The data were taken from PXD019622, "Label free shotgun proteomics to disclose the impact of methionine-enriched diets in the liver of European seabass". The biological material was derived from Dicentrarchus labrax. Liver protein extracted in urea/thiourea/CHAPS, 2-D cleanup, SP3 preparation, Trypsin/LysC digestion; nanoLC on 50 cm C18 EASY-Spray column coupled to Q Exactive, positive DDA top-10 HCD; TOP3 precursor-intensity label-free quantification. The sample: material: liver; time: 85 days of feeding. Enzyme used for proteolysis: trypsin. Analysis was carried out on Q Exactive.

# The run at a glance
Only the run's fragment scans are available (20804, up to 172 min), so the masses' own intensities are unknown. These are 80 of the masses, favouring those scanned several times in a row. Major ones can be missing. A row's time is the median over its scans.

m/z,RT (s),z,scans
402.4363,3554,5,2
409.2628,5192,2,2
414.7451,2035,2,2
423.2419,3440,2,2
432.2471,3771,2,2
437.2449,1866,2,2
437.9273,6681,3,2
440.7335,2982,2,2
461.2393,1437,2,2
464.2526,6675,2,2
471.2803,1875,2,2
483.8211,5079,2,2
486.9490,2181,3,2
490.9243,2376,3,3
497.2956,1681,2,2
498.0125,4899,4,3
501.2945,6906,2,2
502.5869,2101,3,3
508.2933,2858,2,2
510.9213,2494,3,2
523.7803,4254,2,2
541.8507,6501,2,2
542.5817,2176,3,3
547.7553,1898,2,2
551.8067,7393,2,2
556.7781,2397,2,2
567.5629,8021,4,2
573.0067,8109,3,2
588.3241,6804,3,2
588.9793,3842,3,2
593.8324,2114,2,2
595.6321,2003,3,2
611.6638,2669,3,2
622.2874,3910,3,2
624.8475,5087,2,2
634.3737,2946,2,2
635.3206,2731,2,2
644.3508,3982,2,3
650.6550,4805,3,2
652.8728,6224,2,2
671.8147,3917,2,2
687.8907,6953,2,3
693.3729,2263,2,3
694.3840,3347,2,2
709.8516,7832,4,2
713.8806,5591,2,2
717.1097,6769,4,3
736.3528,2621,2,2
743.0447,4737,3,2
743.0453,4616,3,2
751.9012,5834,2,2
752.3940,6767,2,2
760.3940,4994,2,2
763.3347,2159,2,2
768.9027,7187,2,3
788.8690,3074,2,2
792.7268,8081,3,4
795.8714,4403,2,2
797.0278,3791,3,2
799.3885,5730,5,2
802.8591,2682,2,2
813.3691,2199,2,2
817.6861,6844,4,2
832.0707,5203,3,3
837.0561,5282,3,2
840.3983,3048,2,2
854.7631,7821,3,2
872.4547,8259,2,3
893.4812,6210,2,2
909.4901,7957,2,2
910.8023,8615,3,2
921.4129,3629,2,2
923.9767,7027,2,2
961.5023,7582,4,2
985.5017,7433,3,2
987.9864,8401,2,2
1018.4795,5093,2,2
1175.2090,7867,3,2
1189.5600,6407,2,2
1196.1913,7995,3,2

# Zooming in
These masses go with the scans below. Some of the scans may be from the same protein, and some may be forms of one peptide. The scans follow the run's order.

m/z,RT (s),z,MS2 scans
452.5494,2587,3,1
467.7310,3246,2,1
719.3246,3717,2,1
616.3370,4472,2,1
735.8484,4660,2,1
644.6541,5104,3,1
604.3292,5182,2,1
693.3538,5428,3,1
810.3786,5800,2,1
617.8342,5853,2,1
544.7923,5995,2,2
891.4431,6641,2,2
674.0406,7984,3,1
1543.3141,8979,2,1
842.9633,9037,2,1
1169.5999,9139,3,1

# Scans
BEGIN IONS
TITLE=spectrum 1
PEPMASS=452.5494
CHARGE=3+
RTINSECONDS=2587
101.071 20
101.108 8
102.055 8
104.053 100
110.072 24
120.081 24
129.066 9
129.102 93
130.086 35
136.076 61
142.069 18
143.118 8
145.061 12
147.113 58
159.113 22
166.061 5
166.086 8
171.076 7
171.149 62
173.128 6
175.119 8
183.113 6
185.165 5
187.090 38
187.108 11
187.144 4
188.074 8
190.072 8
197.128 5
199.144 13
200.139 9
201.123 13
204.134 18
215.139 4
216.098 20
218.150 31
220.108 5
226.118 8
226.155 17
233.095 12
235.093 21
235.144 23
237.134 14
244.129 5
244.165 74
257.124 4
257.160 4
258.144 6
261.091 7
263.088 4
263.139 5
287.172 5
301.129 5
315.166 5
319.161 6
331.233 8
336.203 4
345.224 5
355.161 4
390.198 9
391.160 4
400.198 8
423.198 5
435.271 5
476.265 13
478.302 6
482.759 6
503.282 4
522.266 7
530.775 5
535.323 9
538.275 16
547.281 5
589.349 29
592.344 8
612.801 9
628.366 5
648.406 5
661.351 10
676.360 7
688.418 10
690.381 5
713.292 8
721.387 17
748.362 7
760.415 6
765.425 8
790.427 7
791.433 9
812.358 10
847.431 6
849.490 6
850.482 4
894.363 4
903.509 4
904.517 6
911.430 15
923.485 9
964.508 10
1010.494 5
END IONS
Assignment: MMEDKENFLAK [very high, 99%]
Source protein: Eukaryotic translation initiation factor 3 subunit A (EIF3A, A0A8C4EDK6)
Matched peaks: 147.113: y1 | 218.150: y2 | 331.233: y3 | 478.302: y4 | 592.344: y5 | 721.387: y6 | 849.490: y7 | 964.508: y8 | 482.759: y8^2+ | 547.281: y9^2+ | 612.801: y10^2+ | 263.088: b2 | 129.102: y1-H2O | 130.086: y1-NH3 | 200.139: y2-H2O | 201.123: y2-NH3 | 538.275: y9-H2O^2+ | 235.093: a2 | 391.160: int. ENF | 101.108: immonium K | 102.055: immonium E | 104.053: immonium M | 120.081: immonium F
Probable co-eluting peptide: VVVHYVGTLADGK (3+), giving 199.144: b2 | 204.134: y2 | 319.161: y3 | 390.198: y4 | 435.271: b4 | 503.282: y5 | 661.351: y7 | 760.415: y8 | 923.485: y9

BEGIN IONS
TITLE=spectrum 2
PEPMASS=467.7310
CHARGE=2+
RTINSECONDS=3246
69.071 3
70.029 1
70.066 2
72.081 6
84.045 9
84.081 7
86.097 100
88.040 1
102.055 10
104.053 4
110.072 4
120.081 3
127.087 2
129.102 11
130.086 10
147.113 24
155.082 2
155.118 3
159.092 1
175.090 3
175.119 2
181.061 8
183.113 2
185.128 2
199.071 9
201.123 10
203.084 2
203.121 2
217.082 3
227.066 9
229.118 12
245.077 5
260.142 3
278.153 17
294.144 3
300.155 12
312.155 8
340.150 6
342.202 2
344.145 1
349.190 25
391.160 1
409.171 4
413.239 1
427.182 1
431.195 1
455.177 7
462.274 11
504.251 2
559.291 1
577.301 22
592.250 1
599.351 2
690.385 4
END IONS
Assignment: EDIDIAMK [very high, 99%]
Source protein: Hydroxyacyl-coenzyme A dehydrogenase, mitochondrial (hadh, A0A8C4ENF5)
Matched peaks: 147.113: y1 | 278.153: y2 | 349.190: y3 | 462.274: y4 | 577.301: y5 | 690.385: y6 | 245.077: b2 | 129.102: y1-H2O | 130.086: y1-NH3 | 260.142: y2-H2O | 559.291: y5-H2O | 227.066: b2-H2O | 340.150: b3-H2O | 455.177: b4-H2O | 102.055: a1 | 217.082: a2 | 175.090: int. AM-CO | 185.128: int. IA | 201.123: int. DI-CO | 203.084: int. AM | 229.118: int. DI | 300.155: int. DIA | 342.202: int. IDI | 344.145: int. DID | 413.239: int. IDIA | 431.195: int. DIAM | 84.045: immonium E-H2O | 84.081: immonium K-NH3 | 86.097: immonium L/I | 88.040: immonium D | 104.053: immonium M

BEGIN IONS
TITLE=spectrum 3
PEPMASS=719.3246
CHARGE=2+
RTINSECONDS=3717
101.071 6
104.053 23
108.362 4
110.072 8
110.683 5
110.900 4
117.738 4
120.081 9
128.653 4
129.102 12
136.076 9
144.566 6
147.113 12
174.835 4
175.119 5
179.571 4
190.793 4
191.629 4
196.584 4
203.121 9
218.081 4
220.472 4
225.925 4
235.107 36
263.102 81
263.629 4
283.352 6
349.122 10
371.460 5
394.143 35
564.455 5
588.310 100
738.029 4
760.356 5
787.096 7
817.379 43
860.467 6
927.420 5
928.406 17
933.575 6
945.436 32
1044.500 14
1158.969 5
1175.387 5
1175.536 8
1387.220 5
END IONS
Assignment: DFMVQGGDPTGTGR [very high, 99%]
Source protein: Peptidyl-prolyl cis-trans isomerase (ppil1, A0A8C4I0D6)
Matched peaks: 175.119: y1 | 588.310: y6 | 760.356: y8 | 817.379: y9 | 945.436: y10 | 1044.500: y11 | 1175.536: y12 | 263.102: b2 | 394.143: b3 | 927.420: y10-H2O | 928.406: y10-NH3 | 235.107: a2 | 101.071: immonium Q | 104.053: immonium M | 120.081: immonium F

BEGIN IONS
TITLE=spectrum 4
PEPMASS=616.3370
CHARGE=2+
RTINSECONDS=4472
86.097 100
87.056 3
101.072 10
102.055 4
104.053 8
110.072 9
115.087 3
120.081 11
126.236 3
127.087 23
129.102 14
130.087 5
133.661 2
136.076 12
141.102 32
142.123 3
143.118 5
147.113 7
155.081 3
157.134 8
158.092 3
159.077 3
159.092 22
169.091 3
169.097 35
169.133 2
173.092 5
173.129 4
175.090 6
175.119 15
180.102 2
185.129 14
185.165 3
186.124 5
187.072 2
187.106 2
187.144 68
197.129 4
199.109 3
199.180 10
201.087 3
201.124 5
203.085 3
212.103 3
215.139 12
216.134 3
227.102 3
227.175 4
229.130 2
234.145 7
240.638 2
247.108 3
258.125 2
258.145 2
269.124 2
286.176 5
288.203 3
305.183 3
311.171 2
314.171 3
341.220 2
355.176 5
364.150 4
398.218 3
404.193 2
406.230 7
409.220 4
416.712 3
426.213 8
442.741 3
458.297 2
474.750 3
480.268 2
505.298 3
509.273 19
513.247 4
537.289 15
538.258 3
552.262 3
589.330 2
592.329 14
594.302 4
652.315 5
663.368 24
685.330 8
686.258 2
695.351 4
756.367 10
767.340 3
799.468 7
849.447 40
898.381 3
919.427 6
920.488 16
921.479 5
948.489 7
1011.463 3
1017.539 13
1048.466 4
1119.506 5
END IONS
Assignment: TIPAWASVTASK [very high, 99%]
Source protein: Heterochromatin protein 1-binding protein 3 (A0A8C4NHR9)
Matched peaks: 147.113: y1 | 234.145: y2 | 305.183: y3 | 406.230: y4 | 505.298: y5 | 592.329: y6 | 663.368: y7 | 849.447: y8 | 920.488: y9 | 1017.539: y10 | 509.273: y10^2+ | 215.139: b2 | 129.102: y1-H2O | 130.087: y1-NH3 | 216.134: y2-H2O | 416.712: y8-NH3^2+ | 197.129: b2-H2O | 187.144: a2 | 141.102: int. PA-CO | 155.081: int. TA-H2O | 159.077: int. AS | 169.097: int. PA | 173.092: int. TA | 173.129: int. VT-CO | 187.106: int. SV | 201.124: int. VT | 258.125: int. AW | 258.145: int. ASV | 355.176: int. PAW | 426.213: int. PAWA | 513.247: int. PAWAS | 86.097: immonium L/I | 159.092: immonium W
Probable co-eluting peptide: IAEYAFEYAR (2+), giving 175.119: y1 | 185.129: b2 | 314.171: b3 | 409.220: y3 | 538.258: y4 | 685.330: y5 | 756.367: y6 | 919.427: y7 | 1119.506: y9

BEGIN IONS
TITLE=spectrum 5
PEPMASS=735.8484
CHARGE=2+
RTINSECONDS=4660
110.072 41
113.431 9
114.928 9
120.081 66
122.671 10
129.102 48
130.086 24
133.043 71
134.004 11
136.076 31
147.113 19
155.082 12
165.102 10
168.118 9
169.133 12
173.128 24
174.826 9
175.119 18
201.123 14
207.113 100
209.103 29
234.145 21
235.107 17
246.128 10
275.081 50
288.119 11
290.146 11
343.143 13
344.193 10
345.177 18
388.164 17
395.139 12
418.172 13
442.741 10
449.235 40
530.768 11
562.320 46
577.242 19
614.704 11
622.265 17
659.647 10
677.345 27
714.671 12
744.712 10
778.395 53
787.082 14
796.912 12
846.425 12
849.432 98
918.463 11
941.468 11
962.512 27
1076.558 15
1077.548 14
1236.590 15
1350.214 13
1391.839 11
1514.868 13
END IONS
Assignment: SFC[Carbamidomethyl]NLATDLSQSK [very high, 99%]
Source protein: Microtubule-actin cross-linking factor 1 (macf1a, A0A8C4I9L4)
Matched peaks: 147.113: y1 | 234.145: y2 | 449.235: y4 | 562.320: y5 | 677.345: y6 | 778.395: y7 | 849.432: y8 | 962.512: y9 | 1076.558: y10 | 1236.590: y11 | 235.107: b2 | 395.139: b3 | 622.265: b5 | 129.102: y1-H2O | 130.086: y1-NH3 | 344.193: y3-H2O | 345.177: y3-NH3 | 207.113: a2 | 173.128: int. LS-CO | 201.123: int. LS | 275.081: int. C[Carbamidomethyl]N | 288.119: int. ATD | 388.164: int. C[Carbamidomethyl]NL | 120.081: immonium F | 133.043: immonium C(cam)

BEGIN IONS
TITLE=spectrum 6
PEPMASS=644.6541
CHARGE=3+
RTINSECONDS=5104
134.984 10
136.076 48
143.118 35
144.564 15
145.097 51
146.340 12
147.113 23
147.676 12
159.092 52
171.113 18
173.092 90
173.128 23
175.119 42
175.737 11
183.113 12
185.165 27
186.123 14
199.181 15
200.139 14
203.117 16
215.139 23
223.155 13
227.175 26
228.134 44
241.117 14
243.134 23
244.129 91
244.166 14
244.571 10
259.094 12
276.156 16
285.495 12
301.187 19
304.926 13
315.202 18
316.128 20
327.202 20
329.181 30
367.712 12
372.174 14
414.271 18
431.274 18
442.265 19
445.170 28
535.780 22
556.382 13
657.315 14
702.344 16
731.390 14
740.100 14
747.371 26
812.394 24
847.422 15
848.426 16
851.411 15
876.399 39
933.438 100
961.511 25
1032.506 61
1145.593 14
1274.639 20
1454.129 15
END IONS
Assignment: TAAVWEEIVGESNDKQR [very high, 99%]
Source protein: SEH1 like nucleoporin (seh1l, A0A8C4EG33)
Matched peaks: 175.119: y1 | 431.274: y3 | 747.371: y6 | 933.438: y8 | 1032.506: y9 | 1145.593: y10 | 1274.639: y11 | 702.344: y12^2+ | 173.092: b2 | 244.129: b3 | 145.097: a2 | 372.174: int. EEI | 445.170: int. WEE | 159.092: immonium W

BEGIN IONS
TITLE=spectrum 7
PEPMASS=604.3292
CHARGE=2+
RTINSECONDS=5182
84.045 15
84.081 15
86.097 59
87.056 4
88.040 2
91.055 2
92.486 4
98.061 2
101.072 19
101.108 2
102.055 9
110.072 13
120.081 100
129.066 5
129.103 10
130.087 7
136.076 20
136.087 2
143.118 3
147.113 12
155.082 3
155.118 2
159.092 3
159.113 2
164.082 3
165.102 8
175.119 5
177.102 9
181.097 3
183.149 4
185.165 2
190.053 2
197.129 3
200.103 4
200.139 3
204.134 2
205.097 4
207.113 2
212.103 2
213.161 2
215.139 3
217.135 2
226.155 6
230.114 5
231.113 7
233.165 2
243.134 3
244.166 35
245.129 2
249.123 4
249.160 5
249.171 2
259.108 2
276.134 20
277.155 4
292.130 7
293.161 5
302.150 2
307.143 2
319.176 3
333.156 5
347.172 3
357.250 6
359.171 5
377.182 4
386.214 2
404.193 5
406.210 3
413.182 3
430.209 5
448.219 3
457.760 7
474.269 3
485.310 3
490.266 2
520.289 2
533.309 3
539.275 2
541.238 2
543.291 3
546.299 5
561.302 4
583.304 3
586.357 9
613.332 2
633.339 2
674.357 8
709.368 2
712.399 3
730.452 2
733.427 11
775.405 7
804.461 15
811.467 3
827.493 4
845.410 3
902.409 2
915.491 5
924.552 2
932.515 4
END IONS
Assignment: AGFQAFTQLPK [very high, 99%]
Source protein: J domain-containing protein (LOC127369371, A0A8P4K5E8)
Matched peaks: 147.113: y1 | 244.166: y2 | 357.250: y3 | 485.310: y4 | 586.357: y5 | 733.427: y6 | 804.461: y7 | 932.515: y8 | 129.066: b2 | 276.134: b3 | 404.193: b4 | 129.103: y1-H2O | 130.087: y1-NH3 | 226.155: y2-H2O | 915.491: y8-NH3 | 457.760: y8-H2O^2+ | 101.072: a2 | 177.102: int. GF-CO | 200.103: int. QA | 205.097: int. GF | 212.103: int. TQ-H2O | 230.114: int. TQ | 231.113: int. FT-H2O | 249.123: int. FT | 333.156: int. GFQ | 347.172: int. FQA | 359.171: int. FTQ-H2O | 377.182: int. FTQ | 448.219: int. QAFT | 490.266: int. FTQL | 84.045: immonium Q-NH3 | 84.081: immonium K-NH3 | 86.097: immonium L/I | 101.108: immonium K | 120.081: immonium F

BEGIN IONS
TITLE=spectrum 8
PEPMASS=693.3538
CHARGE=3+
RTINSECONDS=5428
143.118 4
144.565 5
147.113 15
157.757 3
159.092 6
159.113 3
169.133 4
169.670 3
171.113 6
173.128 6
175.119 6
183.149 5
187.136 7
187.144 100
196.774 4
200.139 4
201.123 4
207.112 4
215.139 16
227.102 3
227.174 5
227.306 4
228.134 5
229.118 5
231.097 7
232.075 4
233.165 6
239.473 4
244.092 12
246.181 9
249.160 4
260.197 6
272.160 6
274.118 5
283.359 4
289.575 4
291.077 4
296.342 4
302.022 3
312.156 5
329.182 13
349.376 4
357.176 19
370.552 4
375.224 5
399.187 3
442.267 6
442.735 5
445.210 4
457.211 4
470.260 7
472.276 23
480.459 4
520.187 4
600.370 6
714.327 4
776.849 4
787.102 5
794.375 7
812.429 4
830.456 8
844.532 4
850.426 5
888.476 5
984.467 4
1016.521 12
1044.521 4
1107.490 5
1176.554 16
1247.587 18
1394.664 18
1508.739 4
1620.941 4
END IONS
Assignment: TLGADLIFAC[Carbamidomethyl]GETEKPEVK [very high, 99%]
Source protein: Microtubule-actin cross-linking factor 1 (macf1a, A0A8C4I9L4)
Matched peaks: 147.113: y1 | 246.181: y2 | 375.224: y3 | 472.276: y4 | 600.370: y5 | 830.456: y7 | 1016.521: y9 | 1176.554: y10 | 1247.587: y11 | 1394.664: y12 | 215.139: b2 | 272.160: b3 | 1044.521: b10-H2O | 187.144: a2 | 143.118: int. LG-CO | 171.113: int. LG | 201.123: int. DL-CO | 227.102: int. PE | 227.174: int. LI | 229.118: int. DL | 231.097: int. ET | 232.075: int. AC[Carbamidomethyl] | 244.092: int. GAD | 357.176: int. LGAD

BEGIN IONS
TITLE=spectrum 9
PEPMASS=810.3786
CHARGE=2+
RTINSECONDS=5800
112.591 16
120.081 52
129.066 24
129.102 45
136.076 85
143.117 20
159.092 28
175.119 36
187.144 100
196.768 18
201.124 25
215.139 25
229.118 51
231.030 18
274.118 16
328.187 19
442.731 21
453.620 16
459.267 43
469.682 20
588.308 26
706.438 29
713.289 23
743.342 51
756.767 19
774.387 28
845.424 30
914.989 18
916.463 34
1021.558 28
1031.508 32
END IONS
Assignment: TIDEMNAAWEGLNR [very high, 99%]
Source protein: Microtubule-actin cross-linking factor 1 (macf1a, A0A8C4I9L4)
Matched peaks: 175.119: y1 | 459.267: y4 | 588.308: y5 | 774.387: y6 | 845.424: y7 | 916.463: y8 | 215.139: b2 | 187.144: a2 | 159.092: immonium W

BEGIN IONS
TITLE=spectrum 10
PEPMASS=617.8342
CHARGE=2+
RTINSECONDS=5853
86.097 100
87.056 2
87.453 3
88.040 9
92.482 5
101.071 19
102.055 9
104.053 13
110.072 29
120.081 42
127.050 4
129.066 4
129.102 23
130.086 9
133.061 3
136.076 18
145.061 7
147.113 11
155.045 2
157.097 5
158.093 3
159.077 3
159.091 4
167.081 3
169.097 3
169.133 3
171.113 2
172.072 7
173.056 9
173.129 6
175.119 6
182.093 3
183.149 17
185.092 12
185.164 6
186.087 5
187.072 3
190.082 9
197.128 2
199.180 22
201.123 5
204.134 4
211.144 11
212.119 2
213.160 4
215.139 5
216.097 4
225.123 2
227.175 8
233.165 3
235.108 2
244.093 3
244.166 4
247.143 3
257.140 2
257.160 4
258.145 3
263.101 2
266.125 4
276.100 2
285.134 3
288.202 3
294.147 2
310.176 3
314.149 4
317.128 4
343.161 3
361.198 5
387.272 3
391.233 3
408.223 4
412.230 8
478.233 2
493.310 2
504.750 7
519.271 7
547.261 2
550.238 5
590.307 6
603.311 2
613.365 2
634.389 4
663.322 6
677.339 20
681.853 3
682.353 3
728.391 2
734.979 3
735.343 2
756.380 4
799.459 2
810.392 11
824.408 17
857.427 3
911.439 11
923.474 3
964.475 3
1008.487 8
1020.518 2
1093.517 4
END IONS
Assignment: LLPSFSALC[Carbamidomethyl]AR [very high, 99%]
Source protein: Microtubule-actin cross-linking factor 1 (macf1a, A0A8C4I9L4)
Matched peaks: 175.119: y1 | 519.271: y4 | 590.307: y5 | 677.339: y6 | 824.408: y7 | 911.439: y8 | 1008.487: y9 | 504.750: y9^2+ | 227.175: b2 | 158.093: y1-NH3 | 199.180: a2 | 603.311: int. PSFSAL | 86.097: immonium L/I | 120.081: immonium F

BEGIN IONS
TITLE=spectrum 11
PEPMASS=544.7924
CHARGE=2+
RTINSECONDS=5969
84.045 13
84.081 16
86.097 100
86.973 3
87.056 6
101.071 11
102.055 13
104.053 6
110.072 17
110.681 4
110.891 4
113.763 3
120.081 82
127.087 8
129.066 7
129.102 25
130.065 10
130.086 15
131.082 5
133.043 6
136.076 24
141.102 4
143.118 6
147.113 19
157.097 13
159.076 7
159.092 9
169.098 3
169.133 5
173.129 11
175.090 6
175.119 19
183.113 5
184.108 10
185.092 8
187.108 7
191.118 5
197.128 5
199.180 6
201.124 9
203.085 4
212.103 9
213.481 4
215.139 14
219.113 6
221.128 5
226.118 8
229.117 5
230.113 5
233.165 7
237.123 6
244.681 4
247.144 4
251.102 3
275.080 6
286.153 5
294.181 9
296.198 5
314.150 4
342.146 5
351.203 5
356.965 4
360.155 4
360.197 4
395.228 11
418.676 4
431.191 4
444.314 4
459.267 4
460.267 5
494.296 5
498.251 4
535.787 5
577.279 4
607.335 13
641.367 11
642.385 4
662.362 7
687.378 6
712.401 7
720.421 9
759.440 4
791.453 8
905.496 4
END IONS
Assignment: QTFAFVTFK [very high, 99%]
Source protein: tRNA (uracil(54)-C(5))-methyltransferase (trmt2a, A0A8C4I007)
Matched peaks: 147.113: y1 | 294.181: y2 | 395.228: y3 | 494.296: y4 | 641.367: y5 | 712.401: y6 | 230.113: b2 | 129.102: y1-H2O | 130.086: y1-NH3 | 212.103: b2-H2O | 360.155: b3-NH3 | 431.191: b4-NH3 | 577.279: b5-H2O | 101.071: a1 | 535.787: prec-H2O^2+ | 84.045: immonium Q-NH3 | 84.081: immonium K-NH3 | 120.081: immonium F

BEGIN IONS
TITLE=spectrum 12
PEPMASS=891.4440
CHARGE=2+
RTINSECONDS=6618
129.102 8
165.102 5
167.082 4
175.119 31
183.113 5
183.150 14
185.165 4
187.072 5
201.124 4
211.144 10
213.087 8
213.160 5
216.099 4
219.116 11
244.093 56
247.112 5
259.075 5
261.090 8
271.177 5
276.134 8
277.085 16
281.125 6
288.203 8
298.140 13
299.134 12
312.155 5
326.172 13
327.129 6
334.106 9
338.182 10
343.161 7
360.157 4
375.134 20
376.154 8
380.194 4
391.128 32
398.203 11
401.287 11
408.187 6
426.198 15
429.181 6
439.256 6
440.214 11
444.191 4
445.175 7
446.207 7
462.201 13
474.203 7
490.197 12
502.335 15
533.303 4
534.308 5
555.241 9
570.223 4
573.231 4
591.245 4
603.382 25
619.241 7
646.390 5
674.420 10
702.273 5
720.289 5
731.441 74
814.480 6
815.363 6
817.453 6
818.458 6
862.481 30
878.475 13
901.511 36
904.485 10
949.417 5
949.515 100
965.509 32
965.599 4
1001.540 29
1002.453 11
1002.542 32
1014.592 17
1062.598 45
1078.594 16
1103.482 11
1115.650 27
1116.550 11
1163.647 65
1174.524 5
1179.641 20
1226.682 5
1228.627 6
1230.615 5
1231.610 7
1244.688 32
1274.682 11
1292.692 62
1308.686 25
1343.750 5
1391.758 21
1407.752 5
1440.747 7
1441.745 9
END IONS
Assignment: none found

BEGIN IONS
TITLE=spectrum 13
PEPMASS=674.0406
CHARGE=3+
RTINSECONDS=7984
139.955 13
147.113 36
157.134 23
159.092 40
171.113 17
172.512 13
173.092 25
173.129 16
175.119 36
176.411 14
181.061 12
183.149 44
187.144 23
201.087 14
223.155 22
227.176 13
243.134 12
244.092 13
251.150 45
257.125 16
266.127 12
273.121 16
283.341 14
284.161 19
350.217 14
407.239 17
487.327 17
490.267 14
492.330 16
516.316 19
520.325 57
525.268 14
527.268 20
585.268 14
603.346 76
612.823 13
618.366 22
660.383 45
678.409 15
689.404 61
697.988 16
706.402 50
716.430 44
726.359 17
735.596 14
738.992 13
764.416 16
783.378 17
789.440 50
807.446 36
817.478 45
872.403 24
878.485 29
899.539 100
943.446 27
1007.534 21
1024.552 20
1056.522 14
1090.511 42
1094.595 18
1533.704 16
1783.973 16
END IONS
Assignment: HLVGLWTAENPIAMNLLK [very high, 99%]
Source protein: J domain-containing protein (LOC127369371, A0A8P4K5E8)
Matched peaks: 147.113: y1 | 187.144: y3^2+ | 487.327: y4 | 618.366: y5 | 689.404: y6 | 899.539: y8 | 251.150: b2 | 350.217: b3 | 407.239: b4 | 520.325: b5 | 706.402: b6 | 807.446: b7 | 878.485: b8 | 1007.534: b9 | 789.440: b7-H2O | 223.155: a2 | 492.330: a5 | 678.409: a6 | 171.113: int. GL | 173.092: int. TA | 201.087: int. AE | 227.176: int. LL | 244.092: int. EN | 527.268: int. PIAMN | 159.092: immonium W

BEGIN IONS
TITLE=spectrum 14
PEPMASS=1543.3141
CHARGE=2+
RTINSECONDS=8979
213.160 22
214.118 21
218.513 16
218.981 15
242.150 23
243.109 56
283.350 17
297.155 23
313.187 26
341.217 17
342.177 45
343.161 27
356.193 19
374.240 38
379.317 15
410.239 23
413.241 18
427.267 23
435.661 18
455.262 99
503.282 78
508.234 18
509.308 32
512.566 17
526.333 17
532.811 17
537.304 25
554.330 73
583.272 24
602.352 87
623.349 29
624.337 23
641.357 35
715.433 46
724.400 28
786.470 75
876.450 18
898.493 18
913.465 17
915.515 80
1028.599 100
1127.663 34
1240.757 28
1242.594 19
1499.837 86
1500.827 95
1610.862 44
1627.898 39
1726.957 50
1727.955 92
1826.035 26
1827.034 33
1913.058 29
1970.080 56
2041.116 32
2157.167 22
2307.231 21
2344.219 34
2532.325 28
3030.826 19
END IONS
Assignment: VLQNVSTSTDAGSVVQGSDLVLEAIVENLK [very high, 99%]
Source protein: Hydroxyacyl-coenzyme A dehydrogenase, mitochondrial (hadh, A0A8C4ENF5)
Matched peaks: 374.240: y3 | 503.282: y4 | 602.352: y5 | 715.433: y6 | 786.470: y7 | 915.515: y8 | 1028.599: y9 | 1127.663: y10 | 1240.757: y11 | 1499.837: y14 | 1627.898: y15 | 1726.957: y16 | 1826.035: y17 | 1913.058: y18 | 1970.080: y19 | 2041.116: y20 | 2344.219: y23 | 2532.325: y25 | 213.160: b2 | 341.217: b3 | 455.262: b4 | 554.330: b5 | 641.357: b6 | 898.493: y8-NH3 | 1610.862: y15-NH3 | 537.304: b5-NH3 | 623.349: b6-H2O | 624.337: b6-NH3 | 724.400: b7-H2O | 913.465: b9-NH3 | 1242.594: b13-H2O | 427.267: a4 | 526.333: a5 | 214.118: int. NV | 242.150: int. LQ | 243.109: int. QN | 342.177: int. QNV | 343.161: int. VEN | 356.193: int. LQN | 413.241: int. VLEA | 1727.955: y16 isotope | 1827.034: y17 isotope

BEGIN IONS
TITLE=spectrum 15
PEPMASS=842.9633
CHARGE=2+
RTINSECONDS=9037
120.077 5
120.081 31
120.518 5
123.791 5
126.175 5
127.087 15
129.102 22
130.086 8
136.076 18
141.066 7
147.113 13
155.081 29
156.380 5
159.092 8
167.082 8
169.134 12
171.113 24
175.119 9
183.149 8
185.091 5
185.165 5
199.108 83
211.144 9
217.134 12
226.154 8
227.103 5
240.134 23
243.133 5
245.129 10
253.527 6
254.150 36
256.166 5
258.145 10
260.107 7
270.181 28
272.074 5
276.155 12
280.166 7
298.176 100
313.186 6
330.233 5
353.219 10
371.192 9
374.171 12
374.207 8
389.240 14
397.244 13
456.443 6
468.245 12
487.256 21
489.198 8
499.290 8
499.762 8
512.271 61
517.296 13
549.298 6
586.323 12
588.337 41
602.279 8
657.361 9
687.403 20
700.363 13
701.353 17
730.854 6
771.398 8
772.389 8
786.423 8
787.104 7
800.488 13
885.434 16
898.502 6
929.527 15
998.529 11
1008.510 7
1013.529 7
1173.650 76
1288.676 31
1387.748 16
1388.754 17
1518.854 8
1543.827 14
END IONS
Assignment: no peptide assigned

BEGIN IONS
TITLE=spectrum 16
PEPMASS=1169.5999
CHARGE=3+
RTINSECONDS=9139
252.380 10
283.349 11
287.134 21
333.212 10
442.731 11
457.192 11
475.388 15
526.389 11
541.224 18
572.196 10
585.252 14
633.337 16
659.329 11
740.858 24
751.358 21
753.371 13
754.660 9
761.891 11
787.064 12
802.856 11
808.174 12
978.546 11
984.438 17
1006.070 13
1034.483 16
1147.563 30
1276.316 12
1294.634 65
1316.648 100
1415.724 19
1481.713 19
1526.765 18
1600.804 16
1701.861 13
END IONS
Assignment: APGGEEPLPEGLFWLLVTGQVPTEEQVNWVSK [high, 90%]
Source protein: Citrate synthase (CS, A0A172EAL9)
Matched peaks: 333.212: y3 | 633.337: y5 | 1316.648: y11 | 1415.724: y12 | 1600.804: y14 | 1701.861: y15 | 541.224: b6 | 751.358: b8 | 1034.483: b11 | 1147.563: b12 | 1294.634: b13 | 1526.765: y13-NH3 | 287.134: int. TGQ | 457.192: int. PTEE | 585.252: int. PTEEQ

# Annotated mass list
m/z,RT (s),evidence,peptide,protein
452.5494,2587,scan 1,MMEDKENFLAK,EIF3A
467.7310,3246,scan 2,EDIDIAMK,hadh
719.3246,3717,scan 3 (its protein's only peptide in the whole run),DFMVQGGDPTGTGR,ppil1 (rests on one peptide)
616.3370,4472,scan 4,TIPAWASVTASK,Heterochromatin protein 1-binding protein 3 (A0A8C4NHR9)
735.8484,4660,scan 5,SFC[Carbamidomethyl]NLATDLSQSK,macf1a
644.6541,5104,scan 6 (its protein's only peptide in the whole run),TAAVWEEIVGESNDKQR,seh1l (rests on one peptide)
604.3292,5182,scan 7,AGFQAFTQLPK,J domain-containing protein (A0A8P4K5E8)
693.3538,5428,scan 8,TLGADLIFAC[Carbamidomethyl]GETEKPEVK,macf1a
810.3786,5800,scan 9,TIDEMNAAWEGLNR,macf1a
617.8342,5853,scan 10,LLPSFSALC[Carbamidomethyl]AR,macf1a
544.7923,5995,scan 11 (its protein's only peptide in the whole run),QTFAFVTFK,trmt2a (rests on one peptide)
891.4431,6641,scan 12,unlabelled,-
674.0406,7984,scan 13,HLVGLWTAENPIAMNLLK,J domain-containing protein (A0A8P4K5E8)
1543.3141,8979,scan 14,VLQNVSTSTDAGSVVQGSDLVLEAIVENLK,hadh
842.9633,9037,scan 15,unlabelled,-
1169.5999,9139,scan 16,APGGEEPLPEGLFWLLVTGQVPTEEQVNWVSK,Citrate synthase (A0A172EAL9)

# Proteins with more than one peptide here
- Scans 2 and 14: 2 peptides of Hydroxyacyl-coenzyme A dehydrogenase, mitochondrial (hadh, A0A8C4ENF5). These scans cover residues 91-120 and 237-244 of its 314 residues.
- Scans 5, 8, 9 and 10: 4 peptides of Microtubule-actin cross-linking factor 1 (macf1a, A0A8C4I9L4). These scans cover residues 4574-4586, 6350-6360, 6470-6488 and 6490-6503 of its 7858 residues.
- Scans 7 and 13: 2 peptides of J domain-containing protein (LOC127369371, A0A8P4K5E8). These scans cover residues 440-450 and 647-664 of its 2272 residues.